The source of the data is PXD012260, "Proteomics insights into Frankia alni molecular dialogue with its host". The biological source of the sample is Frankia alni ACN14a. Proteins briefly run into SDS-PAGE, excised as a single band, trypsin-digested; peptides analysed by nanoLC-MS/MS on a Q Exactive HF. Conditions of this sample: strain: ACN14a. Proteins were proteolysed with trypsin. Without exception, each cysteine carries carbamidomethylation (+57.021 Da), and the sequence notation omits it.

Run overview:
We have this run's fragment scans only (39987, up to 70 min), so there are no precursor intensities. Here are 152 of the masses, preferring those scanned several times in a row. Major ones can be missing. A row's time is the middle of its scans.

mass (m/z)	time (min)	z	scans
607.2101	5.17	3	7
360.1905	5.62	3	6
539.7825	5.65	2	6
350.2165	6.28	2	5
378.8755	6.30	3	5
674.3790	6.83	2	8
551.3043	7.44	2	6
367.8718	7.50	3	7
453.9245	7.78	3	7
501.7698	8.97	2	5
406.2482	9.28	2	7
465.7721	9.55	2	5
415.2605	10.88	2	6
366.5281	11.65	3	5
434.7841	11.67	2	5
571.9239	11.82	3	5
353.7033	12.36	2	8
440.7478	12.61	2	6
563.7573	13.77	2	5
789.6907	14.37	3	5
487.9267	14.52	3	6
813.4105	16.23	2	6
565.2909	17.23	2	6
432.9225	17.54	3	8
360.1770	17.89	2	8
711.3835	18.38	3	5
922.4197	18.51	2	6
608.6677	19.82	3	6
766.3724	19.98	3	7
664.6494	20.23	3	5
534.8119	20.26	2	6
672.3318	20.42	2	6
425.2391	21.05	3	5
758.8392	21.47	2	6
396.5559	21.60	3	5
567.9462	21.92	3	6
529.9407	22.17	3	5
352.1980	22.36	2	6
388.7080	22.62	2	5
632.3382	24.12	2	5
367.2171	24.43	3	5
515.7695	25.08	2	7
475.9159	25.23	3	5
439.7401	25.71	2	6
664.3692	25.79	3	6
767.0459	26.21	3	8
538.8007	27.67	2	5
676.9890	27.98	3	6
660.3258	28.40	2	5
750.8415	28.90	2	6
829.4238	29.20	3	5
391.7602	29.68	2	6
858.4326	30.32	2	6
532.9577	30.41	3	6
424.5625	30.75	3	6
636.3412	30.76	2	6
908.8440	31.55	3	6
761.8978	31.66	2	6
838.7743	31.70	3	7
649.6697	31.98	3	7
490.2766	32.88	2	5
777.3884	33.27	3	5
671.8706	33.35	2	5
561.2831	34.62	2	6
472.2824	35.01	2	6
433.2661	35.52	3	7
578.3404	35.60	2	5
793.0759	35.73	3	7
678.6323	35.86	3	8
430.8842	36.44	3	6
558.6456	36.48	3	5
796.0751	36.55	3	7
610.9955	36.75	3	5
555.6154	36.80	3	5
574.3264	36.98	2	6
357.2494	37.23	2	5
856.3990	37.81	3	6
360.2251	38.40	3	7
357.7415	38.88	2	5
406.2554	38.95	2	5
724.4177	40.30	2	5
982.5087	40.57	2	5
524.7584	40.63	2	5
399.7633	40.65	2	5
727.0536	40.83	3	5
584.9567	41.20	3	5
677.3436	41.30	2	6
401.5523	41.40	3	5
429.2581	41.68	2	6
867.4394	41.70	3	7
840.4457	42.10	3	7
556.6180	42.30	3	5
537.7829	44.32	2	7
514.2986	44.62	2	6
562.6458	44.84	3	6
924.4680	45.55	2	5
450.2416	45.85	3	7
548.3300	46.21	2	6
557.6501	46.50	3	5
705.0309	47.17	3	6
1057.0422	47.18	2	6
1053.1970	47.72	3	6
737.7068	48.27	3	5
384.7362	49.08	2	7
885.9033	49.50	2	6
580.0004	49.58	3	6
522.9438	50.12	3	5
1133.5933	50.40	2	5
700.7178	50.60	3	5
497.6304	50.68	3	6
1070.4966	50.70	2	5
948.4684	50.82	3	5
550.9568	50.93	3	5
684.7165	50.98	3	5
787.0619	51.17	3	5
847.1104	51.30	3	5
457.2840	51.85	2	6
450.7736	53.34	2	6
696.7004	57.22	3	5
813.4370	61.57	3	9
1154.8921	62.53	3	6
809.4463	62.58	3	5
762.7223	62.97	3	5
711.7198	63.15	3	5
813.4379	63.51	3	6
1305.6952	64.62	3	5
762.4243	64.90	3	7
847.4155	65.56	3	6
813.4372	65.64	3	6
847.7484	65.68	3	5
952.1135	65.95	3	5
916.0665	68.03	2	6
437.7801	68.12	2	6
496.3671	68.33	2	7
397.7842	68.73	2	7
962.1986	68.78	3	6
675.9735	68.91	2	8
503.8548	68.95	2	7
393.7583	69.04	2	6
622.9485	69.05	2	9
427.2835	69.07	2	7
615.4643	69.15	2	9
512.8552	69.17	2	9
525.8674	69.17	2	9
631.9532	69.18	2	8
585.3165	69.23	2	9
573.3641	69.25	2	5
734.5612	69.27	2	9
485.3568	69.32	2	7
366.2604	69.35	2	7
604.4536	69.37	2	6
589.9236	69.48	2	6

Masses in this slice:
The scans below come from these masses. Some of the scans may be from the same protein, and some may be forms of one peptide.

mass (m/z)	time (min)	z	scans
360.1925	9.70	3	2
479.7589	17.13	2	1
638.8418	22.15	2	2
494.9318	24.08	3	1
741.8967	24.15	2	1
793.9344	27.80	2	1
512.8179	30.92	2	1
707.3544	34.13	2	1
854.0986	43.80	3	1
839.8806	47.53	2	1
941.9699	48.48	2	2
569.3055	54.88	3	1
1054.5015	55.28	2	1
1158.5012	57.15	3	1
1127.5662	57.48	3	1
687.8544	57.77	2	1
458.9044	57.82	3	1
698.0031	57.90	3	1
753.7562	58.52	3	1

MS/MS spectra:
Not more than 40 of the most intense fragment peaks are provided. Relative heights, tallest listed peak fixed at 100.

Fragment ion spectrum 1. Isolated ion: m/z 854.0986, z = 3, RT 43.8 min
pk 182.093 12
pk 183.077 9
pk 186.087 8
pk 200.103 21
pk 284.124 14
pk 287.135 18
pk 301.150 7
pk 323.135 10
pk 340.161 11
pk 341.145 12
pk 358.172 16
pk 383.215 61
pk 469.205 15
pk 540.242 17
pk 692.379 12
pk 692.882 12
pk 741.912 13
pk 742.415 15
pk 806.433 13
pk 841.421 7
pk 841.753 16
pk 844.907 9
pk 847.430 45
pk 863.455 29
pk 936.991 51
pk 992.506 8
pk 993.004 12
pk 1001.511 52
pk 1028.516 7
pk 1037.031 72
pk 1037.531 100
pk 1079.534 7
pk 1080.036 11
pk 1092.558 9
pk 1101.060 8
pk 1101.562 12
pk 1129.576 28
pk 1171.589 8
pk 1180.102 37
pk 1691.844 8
Call: QATGQAEFNEVYLTGVRVPDAHR isolated at M+2 (99%)
Peak annotations: 182.093 b2-H2O | 183.077 b2-NH3 | 186.087 int. GQ | 200.103 b2 | 284.124 b3-NH3 | 287.135 int. TGQ | 301.150 b3 | 340.161 b4-H2O | 341.145 b4-NH3 | 358.172 b4 | 383.215 y3 | 469.205 b5-NH3 | 540.242 b6-NH3 | 692.379 y12++ | 692.882 y12++ isotope | 741.912 y13++ | 742.415 y13++ isotope | 806.433 y14++ | 847.430 precursor-H2O+++ | 863.455 y15++ | 936.991 y16++ | 992.506 y17-H2O++ | 993.004 y17-NH3++ | 1001.511 y17++ | 1028.516 y18-NH3++ | 1037.031 y18++ | 1037.531 y18++ isotope | 1079.534 b20-H2O++ | 1080.036 b20-H2O++ isotope | 1101.060 y19++ | 1101.562 y19++ isotope | 1129.576 y20++ | 1171.589 y21-NH3++ | 1180.102 y21++

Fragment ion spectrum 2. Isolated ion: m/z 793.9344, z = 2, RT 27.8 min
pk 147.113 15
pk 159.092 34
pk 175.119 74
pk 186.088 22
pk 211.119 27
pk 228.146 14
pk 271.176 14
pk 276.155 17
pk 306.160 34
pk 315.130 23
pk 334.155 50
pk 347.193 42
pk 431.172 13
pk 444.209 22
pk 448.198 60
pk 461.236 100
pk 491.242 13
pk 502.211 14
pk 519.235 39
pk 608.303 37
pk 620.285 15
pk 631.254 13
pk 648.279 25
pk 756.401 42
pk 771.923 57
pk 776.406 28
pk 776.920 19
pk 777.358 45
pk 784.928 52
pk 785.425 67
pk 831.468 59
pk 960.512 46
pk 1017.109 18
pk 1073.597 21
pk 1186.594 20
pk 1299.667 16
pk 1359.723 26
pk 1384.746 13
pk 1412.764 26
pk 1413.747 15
Call: ARANTIEGGTSQILR (99%)
Peak annotations: 175.119 y1 | 211.119 b2-NH3 | 228.146 b2 | 271.176 y2-NH3 | 756.401 b7 | 784.928 precursor-H2O++ | 785.425 precursor-NH3++ | 831.468 y8 | 960.512 y9 | 1073.597 y10 | 1299.667 b13 | 1359.723 y13

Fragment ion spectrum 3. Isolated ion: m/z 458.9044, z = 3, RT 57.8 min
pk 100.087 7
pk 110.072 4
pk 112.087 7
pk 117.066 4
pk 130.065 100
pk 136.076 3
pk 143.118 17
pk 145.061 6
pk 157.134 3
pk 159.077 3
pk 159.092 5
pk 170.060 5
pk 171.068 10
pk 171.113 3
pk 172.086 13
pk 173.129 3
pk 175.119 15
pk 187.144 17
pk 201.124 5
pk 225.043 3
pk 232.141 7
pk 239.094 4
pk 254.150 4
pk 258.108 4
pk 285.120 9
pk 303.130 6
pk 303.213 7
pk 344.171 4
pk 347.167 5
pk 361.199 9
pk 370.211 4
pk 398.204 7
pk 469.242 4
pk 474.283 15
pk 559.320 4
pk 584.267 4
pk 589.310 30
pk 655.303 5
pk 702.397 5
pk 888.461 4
Call: GSGTIADALDLWR (99%)
Peak annotations: 112.087 imm(R-NH3) | 117.066 a2 | 145.061 b2 | 159.092 imm(W) | 175.119 y1 | 258.108 int. ADA | 285.120 b4-H2O | 303.130 b4 | 344.171 y2-NH3 | 361.199 y2 | 398.204 b5-H2O | 469.242 b6-H2O | 474.283 y3 | 584.267 b7-H2O | 589.310 y4 | 655.303 b8-H2O | 702.397 y5 | 888.461 y7

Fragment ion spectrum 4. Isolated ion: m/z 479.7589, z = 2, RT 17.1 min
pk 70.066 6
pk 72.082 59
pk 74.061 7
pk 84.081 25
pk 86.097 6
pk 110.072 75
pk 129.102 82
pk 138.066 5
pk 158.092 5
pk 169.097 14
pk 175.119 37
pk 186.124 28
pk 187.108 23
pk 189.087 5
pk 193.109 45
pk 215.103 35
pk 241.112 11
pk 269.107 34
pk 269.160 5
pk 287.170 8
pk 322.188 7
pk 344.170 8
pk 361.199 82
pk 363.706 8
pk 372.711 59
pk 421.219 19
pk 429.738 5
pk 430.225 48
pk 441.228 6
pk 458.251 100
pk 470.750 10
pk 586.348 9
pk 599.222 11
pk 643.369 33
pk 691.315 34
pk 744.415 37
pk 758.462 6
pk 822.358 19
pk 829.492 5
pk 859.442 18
Call: VDTGKPWR (99%)
Peak annotations: 70.066 imm(P) | 72.082 imm(V) | 74.061 imm(T) | 84.081 imm(K-NH3) | 158.092 y1-NH3 | 175.119 y1 | 186.124 int. GK | 187.108 a2 | 215.103 b2 | 269.160 int. TGK-H2O | 287.170 int. TGK | 322.188 y5++ | 344.170 y2-NH3 | 361.199 y2 | 363.706 y6-H2O++ | 372.711 y6++ | 421.219 y7-H2O++ | 430.225 y7++ | 441.228 y3-NH3 | 458.251 y3 | 470.750 precursor-H2O++ | 586.348 y4 | 643.369 y5 | 744.415 y6 | 859.442 y7

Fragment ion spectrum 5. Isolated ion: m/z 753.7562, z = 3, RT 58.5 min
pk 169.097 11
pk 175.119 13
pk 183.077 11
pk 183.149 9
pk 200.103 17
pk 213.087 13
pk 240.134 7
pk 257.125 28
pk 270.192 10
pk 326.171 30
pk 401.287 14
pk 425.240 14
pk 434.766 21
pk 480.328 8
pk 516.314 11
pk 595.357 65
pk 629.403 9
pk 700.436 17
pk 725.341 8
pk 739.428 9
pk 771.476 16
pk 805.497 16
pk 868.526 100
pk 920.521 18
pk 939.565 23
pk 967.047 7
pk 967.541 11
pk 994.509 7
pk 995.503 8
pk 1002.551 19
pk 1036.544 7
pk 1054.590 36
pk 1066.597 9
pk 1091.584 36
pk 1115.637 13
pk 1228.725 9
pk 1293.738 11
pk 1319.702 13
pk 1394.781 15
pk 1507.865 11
Call: AQGAPDLVITGAVVLDHWGVIK (90%)
Peak annotations: 183.077 b2-NH3 | 200.103 b2 | 257.125 b3 | 739.428 y6 | 967.541 y8 | 1066.597 y9 | 1293.738 y12 | 1394.781 y13 | 1507.865 y14
Likely co-fragmented peptide: RLPLDPIDGGGLDAPAALDLLR, 3+, precursor 753.42. Ions: 175.119 y1 | 270.192 b2 | 401.287 y3 | 480.328 b4 | 516.314 y4 | 595.357 b5 | 629.403 y5 | 700.436 y6 | 771.476 y7 | 805.497 b7 | 868.526 y8 | 920.521 b8 | 939.565 y9 | 1054.590 y10 | 1091.584 b11 | 1319.702 b13

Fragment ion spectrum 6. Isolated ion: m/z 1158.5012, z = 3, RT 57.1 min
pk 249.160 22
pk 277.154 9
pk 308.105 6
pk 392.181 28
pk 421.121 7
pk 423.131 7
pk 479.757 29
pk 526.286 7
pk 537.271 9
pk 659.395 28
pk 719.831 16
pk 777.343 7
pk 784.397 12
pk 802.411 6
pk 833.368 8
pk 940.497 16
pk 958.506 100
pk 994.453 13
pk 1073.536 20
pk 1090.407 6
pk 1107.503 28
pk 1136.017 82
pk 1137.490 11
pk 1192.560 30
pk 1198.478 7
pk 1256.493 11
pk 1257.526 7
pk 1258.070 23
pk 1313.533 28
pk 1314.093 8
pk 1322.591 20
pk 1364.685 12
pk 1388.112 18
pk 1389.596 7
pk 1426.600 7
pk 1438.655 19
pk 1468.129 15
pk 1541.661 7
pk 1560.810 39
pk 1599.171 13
Call: IYDFCMEMLGPEGTLYDSYDDPSDSLQRR (99%)
Peak annotations: 249.160 a2 | 277.154 b2 | 308.105 int. FC | 392.181 b3 | 421.121 int. CME | 423.131 int. DFC | 479.757 y8++ | 537.271 y9++ | 659.395 y5 | 719.831 y12++ | 777.343 y13++ | 940.497 y8-H2O | 958.506 y8 | 994.453 y17++ | 1073.536 y9 | 1090.407 b8 | 1107.503 y19++ | 1136.017 y20++ | 1192.560 y21++ | 1258.070 y22++ | 1314.093 y23-NH3++ | 1322.591 y23++ | 1388.112 y24++ | 1438.655 y12 | 1468.129 y25++ | 1541.661 y26++ | 1599.171 y27++

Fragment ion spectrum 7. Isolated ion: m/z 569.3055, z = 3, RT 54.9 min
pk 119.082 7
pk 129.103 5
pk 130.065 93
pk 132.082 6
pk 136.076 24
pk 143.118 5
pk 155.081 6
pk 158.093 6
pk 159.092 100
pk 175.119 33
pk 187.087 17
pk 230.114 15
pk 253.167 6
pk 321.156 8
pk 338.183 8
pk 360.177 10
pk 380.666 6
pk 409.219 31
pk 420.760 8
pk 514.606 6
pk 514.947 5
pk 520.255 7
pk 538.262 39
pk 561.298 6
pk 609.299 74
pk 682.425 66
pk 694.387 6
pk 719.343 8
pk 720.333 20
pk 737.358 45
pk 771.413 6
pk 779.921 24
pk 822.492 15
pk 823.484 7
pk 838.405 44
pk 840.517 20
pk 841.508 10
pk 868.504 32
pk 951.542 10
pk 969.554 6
Call: LRLADLWTQAEAYR (99%)
Peak annotations: 136.076 imm(Y) | 158.093 y1-NH3 | 159.092 imm(W) | 175.119 y1 | 230.114 int. TQ | 253.167 b2-NH3 | 321.156 y2-NH3 | 338.183 y2 | 360.177 y6-H2O++ | 409.219 y3 | 520.255 y4-H2O | 538.262 y4 | 609.299 y5 | 682.425 b6 | 719.343 y6-H2O | 720.333 y6-NH3 | 737.358 y6 | 838.405 y7 | 868.504 b7 | 951.542 b8-H2O | 969.554 b8

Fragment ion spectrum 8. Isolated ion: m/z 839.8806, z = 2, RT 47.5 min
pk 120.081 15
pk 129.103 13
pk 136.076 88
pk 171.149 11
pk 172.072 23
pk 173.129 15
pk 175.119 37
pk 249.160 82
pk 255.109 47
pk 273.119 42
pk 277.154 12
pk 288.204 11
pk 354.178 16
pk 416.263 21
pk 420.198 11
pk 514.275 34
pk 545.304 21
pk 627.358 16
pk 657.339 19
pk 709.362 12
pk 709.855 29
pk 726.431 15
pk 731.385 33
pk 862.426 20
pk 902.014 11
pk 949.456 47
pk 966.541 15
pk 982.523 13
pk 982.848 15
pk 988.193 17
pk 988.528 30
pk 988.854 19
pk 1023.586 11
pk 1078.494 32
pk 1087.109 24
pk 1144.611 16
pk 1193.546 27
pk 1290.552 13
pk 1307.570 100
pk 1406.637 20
Call: GNTVNDESMWEQLR (99%)
Peak annotations: 172.072 b2 | 175.119 y1 | 255.109 b3-H2O | 273.119 b3 | 288.204 y2 | 354.178 b4-H2O | 416.263 y3 | 545.304 y4 | 731.385 y5 | 862.426 y6 | 949.456 y7 | 1078.494 y8 | 1290.552 y10-NH3 | 1307.570 y10 | 1406.637 y11

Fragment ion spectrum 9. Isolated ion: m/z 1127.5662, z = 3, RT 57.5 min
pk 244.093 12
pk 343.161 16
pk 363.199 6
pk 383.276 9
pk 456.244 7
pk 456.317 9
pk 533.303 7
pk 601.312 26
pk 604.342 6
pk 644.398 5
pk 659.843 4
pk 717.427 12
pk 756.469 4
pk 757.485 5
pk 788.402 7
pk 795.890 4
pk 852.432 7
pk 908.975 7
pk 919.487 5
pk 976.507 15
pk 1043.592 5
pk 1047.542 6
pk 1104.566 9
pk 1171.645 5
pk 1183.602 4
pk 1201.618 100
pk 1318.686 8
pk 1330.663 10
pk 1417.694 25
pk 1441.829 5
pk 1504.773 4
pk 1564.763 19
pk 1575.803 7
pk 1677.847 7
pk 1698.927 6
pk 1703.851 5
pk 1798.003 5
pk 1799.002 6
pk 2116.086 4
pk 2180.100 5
Call: LLRPLYTGEQM[Oxidation]WAQLFSEPGAGSDLAGLSTR (99%)
Peak annotations: 363.199 y3 | 383.276 b3 | 533.303 y5 | 601.312 y13++ | 604.342 y6 | 659.843 b11++ | 717.427 y7 | 756.469 b6 | 788.402 b13++ | 852.432 b14++ | 908.975 b15++ | 919.487 y9 | 976.507 y10 | 1043.592 b9 | 1047.542 y11 | 1104.566 y12 | 1171.645 b10 | 1183.602 y13-H2O | 1201.618 y13 | 1318.686 b11 | 1330.663 y14 | 1417.694 y15 | 1504.773 b12 | 1564.763 y16 | 1575.803 b13 | 1677.847 y17 | 1703.851 b14 | 2116.086 b18-CH4SO | 2180.100 b18

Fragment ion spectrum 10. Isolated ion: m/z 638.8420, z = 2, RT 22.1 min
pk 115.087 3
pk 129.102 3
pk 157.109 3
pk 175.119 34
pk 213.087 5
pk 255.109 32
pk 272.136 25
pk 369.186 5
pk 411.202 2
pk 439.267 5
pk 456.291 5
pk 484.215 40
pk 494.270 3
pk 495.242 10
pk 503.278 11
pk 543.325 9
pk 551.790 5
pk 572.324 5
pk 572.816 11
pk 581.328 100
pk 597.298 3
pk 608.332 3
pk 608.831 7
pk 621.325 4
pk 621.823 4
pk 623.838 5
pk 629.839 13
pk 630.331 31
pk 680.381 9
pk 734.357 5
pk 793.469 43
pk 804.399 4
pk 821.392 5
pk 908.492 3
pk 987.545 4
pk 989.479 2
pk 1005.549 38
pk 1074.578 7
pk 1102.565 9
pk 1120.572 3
Call: DRPDLHSPALR (99%)
Peak annotations: 157.109 y1-H2O | 175.119 y1 | 213.087 int. PD | 255.109 b2-NH3 | 272.136 b2 | 369.186 b3 | 411.202 b7++ | 439.267 y4-NH3 | 456.291 y4 | 484.215 b4 | 494.270 y9-H2O++ | 495.242 b9++ | 503.278 y9++ | 543.325 y5 | 551.790 b10++ | 572.324 y10-H2O++ | 572.816 y10-NH3++ | 581.328 y10++ | 597.298 b5 | 629.839 precursor-H2O++ | 630.331 precursor-NH3++ | 680.381 y6 | 734.357 b6 | 793.469 y7 | 821.392 b7 | 908.492 y8 | 987.545 y9-H2O | 989.479 b9 | 1005.549 y9 | 1102.565 b10

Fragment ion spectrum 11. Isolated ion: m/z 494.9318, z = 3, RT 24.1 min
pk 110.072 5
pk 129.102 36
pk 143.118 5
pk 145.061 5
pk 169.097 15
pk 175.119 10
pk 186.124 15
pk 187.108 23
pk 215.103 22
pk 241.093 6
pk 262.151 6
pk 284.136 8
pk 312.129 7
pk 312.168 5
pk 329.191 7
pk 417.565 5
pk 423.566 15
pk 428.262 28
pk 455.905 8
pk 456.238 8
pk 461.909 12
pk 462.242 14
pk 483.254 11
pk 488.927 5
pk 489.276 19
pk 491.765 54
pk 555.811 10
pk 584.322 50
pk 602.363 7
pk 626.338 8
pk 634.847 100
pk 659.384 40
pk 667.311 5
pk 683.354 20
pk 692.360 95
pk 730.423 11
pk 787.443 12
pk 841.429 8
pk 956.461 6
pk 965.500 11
Relative to scan 4, the neutral mass is about 524.27 Da heavier. The peaks in common include scan 4's b2. Moved by the same mass, divided by the ion's charge: that scan's y5++ to 584.322 (y10++ here), y6++ to 634.847 (y11++ here), y7++ to 692.360 (y12++ here).
Call: VDTGKPWRDVPRG (99%)
Peak annotations: 186.124 int. GK | 187.108 a2 | 215.103 b2 | 312.168 y3-NH3 | 329.191 y3 | 423.566 y11+++ | 428.262 y4 | 461.909 y12+++ | 462.242 b8-NH3++ | 483.254 b5-H2O | 488.927 precursor-H2O+++ | 491.765 y8++ | 555.811 y9++ | 584.322 y10++ | 634.847 y11++ | 683.354 y12-H2O++ | 692.360 y12++ | 965.500 y8-NH3
Likely co-fragmented peptide: GGSGAGLNLSR, 2+, precursor 494.76. Ions: 175.119 y1 | 262.151 y2 | 489.276 y4 | 602.363 y5 | 659.384 y6 | 730.423 y7 | 787.443 y8

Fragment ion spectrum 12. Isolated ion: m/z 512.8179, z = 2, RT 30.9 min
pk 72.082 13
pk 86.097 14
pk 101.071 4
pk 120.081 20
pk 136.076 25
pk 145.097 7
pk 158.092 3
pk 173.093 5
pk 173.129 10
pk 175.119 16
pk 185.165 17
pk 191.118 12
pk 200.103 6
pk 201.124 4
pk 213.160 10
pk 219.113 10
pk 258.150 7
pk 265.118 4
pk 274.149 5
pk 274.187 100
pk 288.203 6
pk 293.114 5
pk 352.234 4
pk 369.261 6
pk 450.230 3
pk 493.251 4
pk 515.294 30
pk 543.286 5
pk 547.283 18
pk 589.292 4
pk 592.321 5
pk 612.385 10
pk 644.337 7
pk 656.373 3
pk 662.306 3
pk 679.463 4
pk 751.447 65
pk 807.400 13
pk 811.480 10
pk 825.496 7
Call: VLRLPGDVR (99%)
Peak annotations: 72.082 imm(V) | 86.097 imm(L/I) | 158.092 y1-NH3 | 175.119 y1 | 185.165 a2 | 213.160 b2 | 274.187 y2 | 352.234 b3-NH3 | 369.261 b3 | 543.286 y5 | 656.373 y6 | 751.447 b7

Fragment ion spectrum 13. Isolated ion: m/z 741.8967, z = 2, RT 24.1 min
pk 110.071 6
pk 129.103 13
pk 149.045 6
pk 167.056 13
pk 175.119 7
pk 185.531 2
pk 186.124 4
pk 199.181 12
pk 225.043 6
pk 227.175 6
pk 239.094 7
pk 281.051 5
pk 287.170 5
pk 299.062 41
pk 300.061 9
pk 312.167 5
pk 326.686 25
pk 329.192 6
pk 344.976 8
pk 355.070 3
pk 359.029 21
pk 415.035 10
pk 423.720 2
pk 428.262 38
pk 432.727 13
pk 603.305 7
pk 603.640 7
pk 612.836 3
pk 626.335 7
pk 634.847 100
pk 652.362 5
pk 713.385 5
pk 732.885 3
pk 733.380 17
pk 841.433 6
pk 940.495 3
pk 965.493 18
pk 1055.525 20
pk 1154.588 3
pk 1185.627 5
The same neutral mass as scan 11, at another charge and at about the same time. The peaks in common include that scan's y3, y4 and y11++.
Call: VDTGKPWRDVPRG (90%)
Peak annotations: 186.124 int. GK | 287.170 int. TGK | 312.167 y3-NH3 | 329.192 y3 | 428.262 y4 | 626.335 b11++ | 634.847 y11++ | 732.885 precursor-H2O++ | 733.380 precursor-NH3++ | 940.495 b8 | 965.493 y8-NH3 | 1055.525 b9 | 1154.588 b10

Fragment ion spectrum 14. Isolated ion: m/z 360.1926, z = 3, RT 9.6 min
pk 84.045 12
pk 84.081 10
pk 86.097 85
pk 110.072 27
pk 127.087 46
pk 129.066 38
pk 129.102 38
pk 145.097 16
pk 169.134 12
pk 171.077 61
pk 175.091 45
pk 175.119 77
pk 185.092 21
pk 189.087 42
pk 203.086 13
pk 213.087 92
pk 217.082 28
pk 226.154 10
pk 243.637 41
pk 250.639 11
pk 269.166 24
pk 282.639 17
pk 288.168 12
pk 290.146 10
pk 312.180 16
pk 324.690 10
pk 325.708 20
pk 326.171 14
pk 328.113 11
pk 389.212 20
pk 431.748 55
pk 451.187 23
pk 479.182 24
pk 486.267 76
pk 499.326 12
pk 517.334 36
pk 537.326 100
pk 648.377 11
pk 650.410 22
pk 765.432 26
Call: TDPDLPKHR (99%)
Peak annotations: 84.081 imm(K-NH3) | 86.097 imm(L/I) | 110.072 imm(H) | 175.119 y1 | 185.092 int. DP-CO | 189.087 a2 | 213.087 int. DP | 217.082 b2 | 226.154 int. PK | 269.166 y4++ | 288.168 y7+++ | 312.180 y2 | 325.708 y5++ | 326.171 int. PDL | 328.113 int. DPD | 431.748 y7++ | 537.326 y4 | 650.410 y5 | 765.432 y6

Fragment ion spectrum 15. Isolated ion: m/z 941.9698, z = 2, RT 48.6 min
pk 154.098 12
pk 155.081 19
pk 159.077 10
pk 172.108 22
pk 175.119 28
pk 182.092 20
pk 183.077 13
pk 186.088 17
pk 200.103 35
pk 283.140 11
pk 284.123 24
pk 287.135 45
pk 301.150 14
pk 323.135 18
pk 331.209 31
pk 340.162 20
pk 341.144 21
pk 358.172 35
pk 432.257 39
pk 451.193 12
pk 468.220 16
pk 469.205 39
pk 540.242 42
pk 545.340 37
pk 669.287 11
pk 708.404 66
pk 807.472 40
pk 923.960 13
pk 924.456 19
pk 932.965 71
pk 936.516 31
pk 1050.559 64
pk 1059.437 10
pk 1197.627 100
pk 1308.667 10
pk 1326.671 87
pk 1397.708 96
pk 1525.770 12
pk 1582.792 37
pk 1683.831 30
Call: QATGQAEFNEVYLTGVR (99%)
Peak annotations: 159.077 int. TG | 172.108 a2 | 175.119 y1 | 182.092 b2-H2O | 183.077 b2-NH3 | 186.088 int. GQ | 200.103 b2 | 283.140 b3-H2O | 284.123 b3-NH3 | 287.135 int. TGQ | 301.150 b3 | 331.209 y3 | 340.162 b4-H2O | 341.144 b4-NH3 | 358.172 b4 | 432.257 y4 | 468.220 b5-H2O | 469.205 b5-NH3 | 540.242 b6-NH3 | 545.340 y5 | 669.287 b7-NH3 | 708.404 y6 | 807.472 y7 | 932.965 precursor-H2O++ | 936.516 y8 | 1050.559 y9 | 1059.437 b10-NH3 | 1197.627 y10 | 1308.667 y11-H2O | 1326.671 y11 | 1397.708 y12 | 1525.770 y13 | 1582.792 y14 | 1683.831 y15

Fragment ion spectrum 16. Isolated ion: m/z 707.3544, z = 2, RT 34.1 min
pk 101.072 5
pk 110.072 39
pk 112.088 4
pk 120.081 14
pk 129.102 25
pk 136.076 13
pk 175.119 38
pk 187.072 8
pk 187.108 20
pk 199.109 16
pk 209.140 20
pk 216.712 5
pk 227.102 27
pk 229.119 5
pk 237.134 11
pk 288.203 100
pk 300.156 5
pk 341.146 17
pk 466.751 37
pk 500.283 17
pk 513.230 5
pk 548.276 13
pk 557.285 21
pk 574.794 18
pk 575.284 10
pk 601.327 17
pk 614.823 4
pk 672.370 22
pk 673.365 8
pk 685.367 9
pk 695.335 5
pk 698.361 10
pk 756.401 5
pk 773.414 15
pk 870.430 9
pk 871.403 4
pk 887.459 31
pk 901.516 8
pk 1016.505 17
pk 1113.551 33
Call: ADLPENTATPDIR isolated at M+1 (99%)
Peak annotations: 112.088 imm(R-NH3) | 175.119 y1 | 187.072 b2 | 199.109 int. TP | 227.102 int. PE | 229.119 int. DL | 288.203 y2 | 300.156 b3 | 341.146 int. PEN | 500.283 y4 | 513.230 int. PENTA | 548.276 y10-H2O++ | 557.285 y10++ | 601.327 y5 | 672.370 y6 | 756.401 y7-NH3 | 773.414 y7 | 870.430 y8-NH3 | 887.459 y8 | 1016.505 y9 | 1113.551 y10

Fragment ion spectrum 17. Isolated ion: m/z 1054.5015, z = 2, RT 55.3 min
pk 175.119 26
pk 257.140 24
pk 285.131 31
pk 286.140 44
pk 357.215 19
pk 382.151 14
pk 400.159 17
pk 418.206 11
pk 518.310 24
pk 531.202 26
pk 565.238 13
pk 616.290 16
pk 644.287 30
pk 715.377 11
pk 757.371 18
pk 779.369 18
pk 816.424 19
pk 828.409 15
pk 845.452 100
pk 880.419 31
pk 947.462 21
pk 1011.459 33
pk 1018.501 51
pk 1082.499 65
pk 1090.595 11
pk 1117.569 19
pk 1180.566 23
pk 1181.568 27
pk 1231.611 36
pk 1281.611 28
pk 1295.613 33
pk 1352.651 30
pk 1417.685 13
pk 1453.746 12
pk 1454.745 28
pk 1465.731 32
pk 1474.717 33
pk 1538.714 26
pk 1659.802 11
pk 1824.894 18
Call: LGDVGQGWNVAMTTLM[Oxidation]NER (99%)
Peak annotations: 175.119 y1 | 286.140 b3 | 418.206 y3 | 565.238 y4 | 715.377 y6-CH4SO | 779.369 y6 | 816.424 y7-CH4SO | 880.419 y7 | 947.462 y8-CH4SO | 1011.459 y8 | 1018.501 y9-CH4SO | 1082.499 y9 | 1117.569 y10-CH4SO | 1181.568 y10 | 1231.611 y11-CH4SO | 1295.613 y11 | 1417.685 y12-CH4SO | 1474.717 y13-CH4SO | 1538.714 y13 | 1659.802 y15-CH4SO

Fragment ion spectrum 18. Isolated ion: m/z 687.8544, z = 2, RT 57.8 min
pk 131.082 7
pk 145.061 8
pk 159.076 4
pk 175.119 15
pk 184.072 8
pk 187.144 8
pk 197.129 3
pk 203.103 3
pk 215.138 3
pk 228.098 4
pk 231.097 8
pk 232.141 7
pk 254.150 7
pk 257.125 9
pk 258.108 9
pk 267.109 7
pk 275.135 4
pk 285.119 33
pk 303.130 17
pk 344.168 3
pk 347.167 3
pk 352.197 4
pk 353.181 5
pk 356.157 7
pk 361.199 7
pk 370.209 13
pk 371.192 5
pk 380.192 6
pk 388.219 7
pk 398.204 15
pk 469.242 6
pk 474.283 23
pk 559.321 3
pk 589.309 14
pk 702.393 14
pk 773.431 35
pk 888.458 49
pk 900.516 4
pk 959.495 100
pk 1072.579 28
Same neutral mass as scan 3, in a different charge state and at about the same time. The peaks in common include scan 3's b2, b4, y1, y2, y3, y4, y5 and y7.
Call: GSGTIADALDLWR (99%)
Peak annotations: 131.082 int. GT-CO | 145.061 b2 | 159.076 int. GT | 175.119 y1 | 184.072 b3-H2O | 187.144 int. TI-CO | 197.129 int. TI-H2O | 215.138 int. TI | 258.108 int. ADA | 275.135 a4 | 285.119 b4-H2O | 303.130 b4 | 361.199 y2 | 371.192 int. IADA | 398.204 b5-H2O | 469.242 b6-H2O | 474.283 y3 | 589.309 y4 | 702.393 y5 | 773.431 y6 | 888.458 y7 | 959.495 y8 | 1072.579 y9

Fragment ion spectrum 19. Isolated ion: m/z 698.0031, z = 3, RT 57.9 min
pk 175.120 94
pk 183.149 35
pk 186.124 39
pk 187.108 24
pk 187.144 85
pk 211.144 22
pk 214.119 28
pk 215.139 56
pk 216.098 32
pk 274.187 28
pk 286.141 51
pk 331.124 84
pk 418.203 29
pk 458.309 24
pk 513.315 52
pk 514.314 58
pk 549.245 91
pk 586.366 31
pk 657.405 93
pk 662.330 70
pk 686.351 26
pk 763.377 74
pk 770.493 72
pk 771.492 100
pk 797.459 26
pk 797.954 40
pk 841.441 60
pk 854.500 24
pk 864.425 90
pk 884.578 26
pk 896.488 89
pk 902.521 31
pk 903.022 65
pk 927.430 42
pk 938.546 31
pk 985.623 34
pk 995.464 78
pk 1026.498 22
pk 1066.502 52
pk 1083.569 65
Relative to scan 17, this peptide measures about 16.00 Da lighter. The peaks in common include scan 17's b3, y1 and y3. Moved by the same mass: that scan's y4 to 549.245, y6 to 763.377, y7 to 864.425, y8 to 995.464, y9 to 1066.502.
Call: LGDVGQGWNVAMTTLMNER (99%)
Peak annotations: 175.120 y1 | 286.141 b3 | 418.203 y3 | 549.245 y4 | 662.330 y5 | 763.377 y6 | 864.425 y7 | 927.430 b9 | 995.464 y8 | 1026.498 b10 | 1066.502 y9
Likely co-fragmented peptide: TNDVAGDGTTTATILAQALVR, 3+, precursor 696.70. Ions: 216.098 b2 | 274.187 y2 | 331.124 b3 | 458.309 y4 | 586.366 y5 | 657.405 y6 | 770.493 y7

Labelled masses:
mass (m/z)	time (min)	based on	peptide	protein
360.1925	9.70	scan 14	TDPDLPKHR	Acyl-CoA dehydrogenase (Q0RTP4)
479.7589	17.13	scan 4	VDTGKPWR	Acyl-CoA dehydrogenase (Q0RTP4)
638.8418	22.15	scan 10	DRPDLHSPALR	Acyl-CoA dehydrogenase (Q0RTP4)
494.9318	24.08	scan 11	VDTGKPWRDVPRG	Acyl-CoA dehydrogenase (Q0RTP4)
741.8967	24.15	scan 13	VDTGKPWRDVPRG	Acyl-CoA dehydrogenase (Q0RTP4)
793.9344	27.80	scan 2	ARANTIEGGTSQILR	Acyl-CoA dehydrogenase (Q0RTP4)
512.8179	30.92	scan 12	VLRLPGDVR	Acyl-CoA dehydrogenase (Q0RTP4)
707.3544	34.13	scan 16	ADLPENTATPDIR isolated at M+1	ureC
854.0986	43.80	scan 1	QATGQAEFNEVYLTGVRVPDAHR isolated at M+2	Acyl-CoA dehydrogenase (Q0RTP4)
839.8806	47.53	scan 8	GNTVNDESMWEQLR	ureC
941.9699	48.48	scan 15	QATGQAEFNEVYLTGVR	Acyl-CoA dehydrogenase (Q0RTP4)
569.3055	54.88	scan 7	LRLADLWTQAEAYR	Acyl-CoA dehydrogenase (Q0RTP4)
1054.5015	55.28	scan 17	LGDVGQGWNVAMTTLM[Oxidation]NER	Acyl-CoA dehydrogenase (Q0RTP4)
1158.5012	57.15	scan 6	IYDFCMEMLGPEGTLYDSYDDPSDSLQRR	Acyl-CoA dehydrogenase (Q0RTP4)
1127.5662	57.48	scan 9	LLRPLYTGEQM[Oxidation]WAQLFSEPGAGSDLAGLSTR	Acyl-CoA dehydrogenase (Q0RTP4)
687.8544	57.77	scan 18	GSGTIADALDLWR	Acyl-CoA dehydrogenase (Q0RTP4)
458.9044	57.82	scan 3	GSGTIADALDLWR	Acyl-CoA dehydrogenase (Q0RTP4)
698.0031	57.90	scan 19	LGDVGQGWNVAMTTLMNER	Acyl-CoA dehydrogenase (Q0RTP4)
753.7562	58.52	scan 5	AQGAPDLVITGAVVLDHWGVIK	ureC

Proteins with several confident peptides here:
- Scans 1, 2, 3, 4, 6, 7, 9, 10, 11, 12, 13, 14, 15, 17, 18 and 19: 13 peptides of Acyl-CoA dehydrogenase (FRAAL0378, Q0RTP4). These scans cover residues 85-115, 147-155, 176-217, 228-265, 298-326, 330-344 and 351-372 of its 372 residues.
- Scans 5, 8 and 16: 3 peptides of Urease subunit alpha (ureC, Q0RQS0). These scans cover residues 69-90, 206-219 and 531-543 of its 575 residues.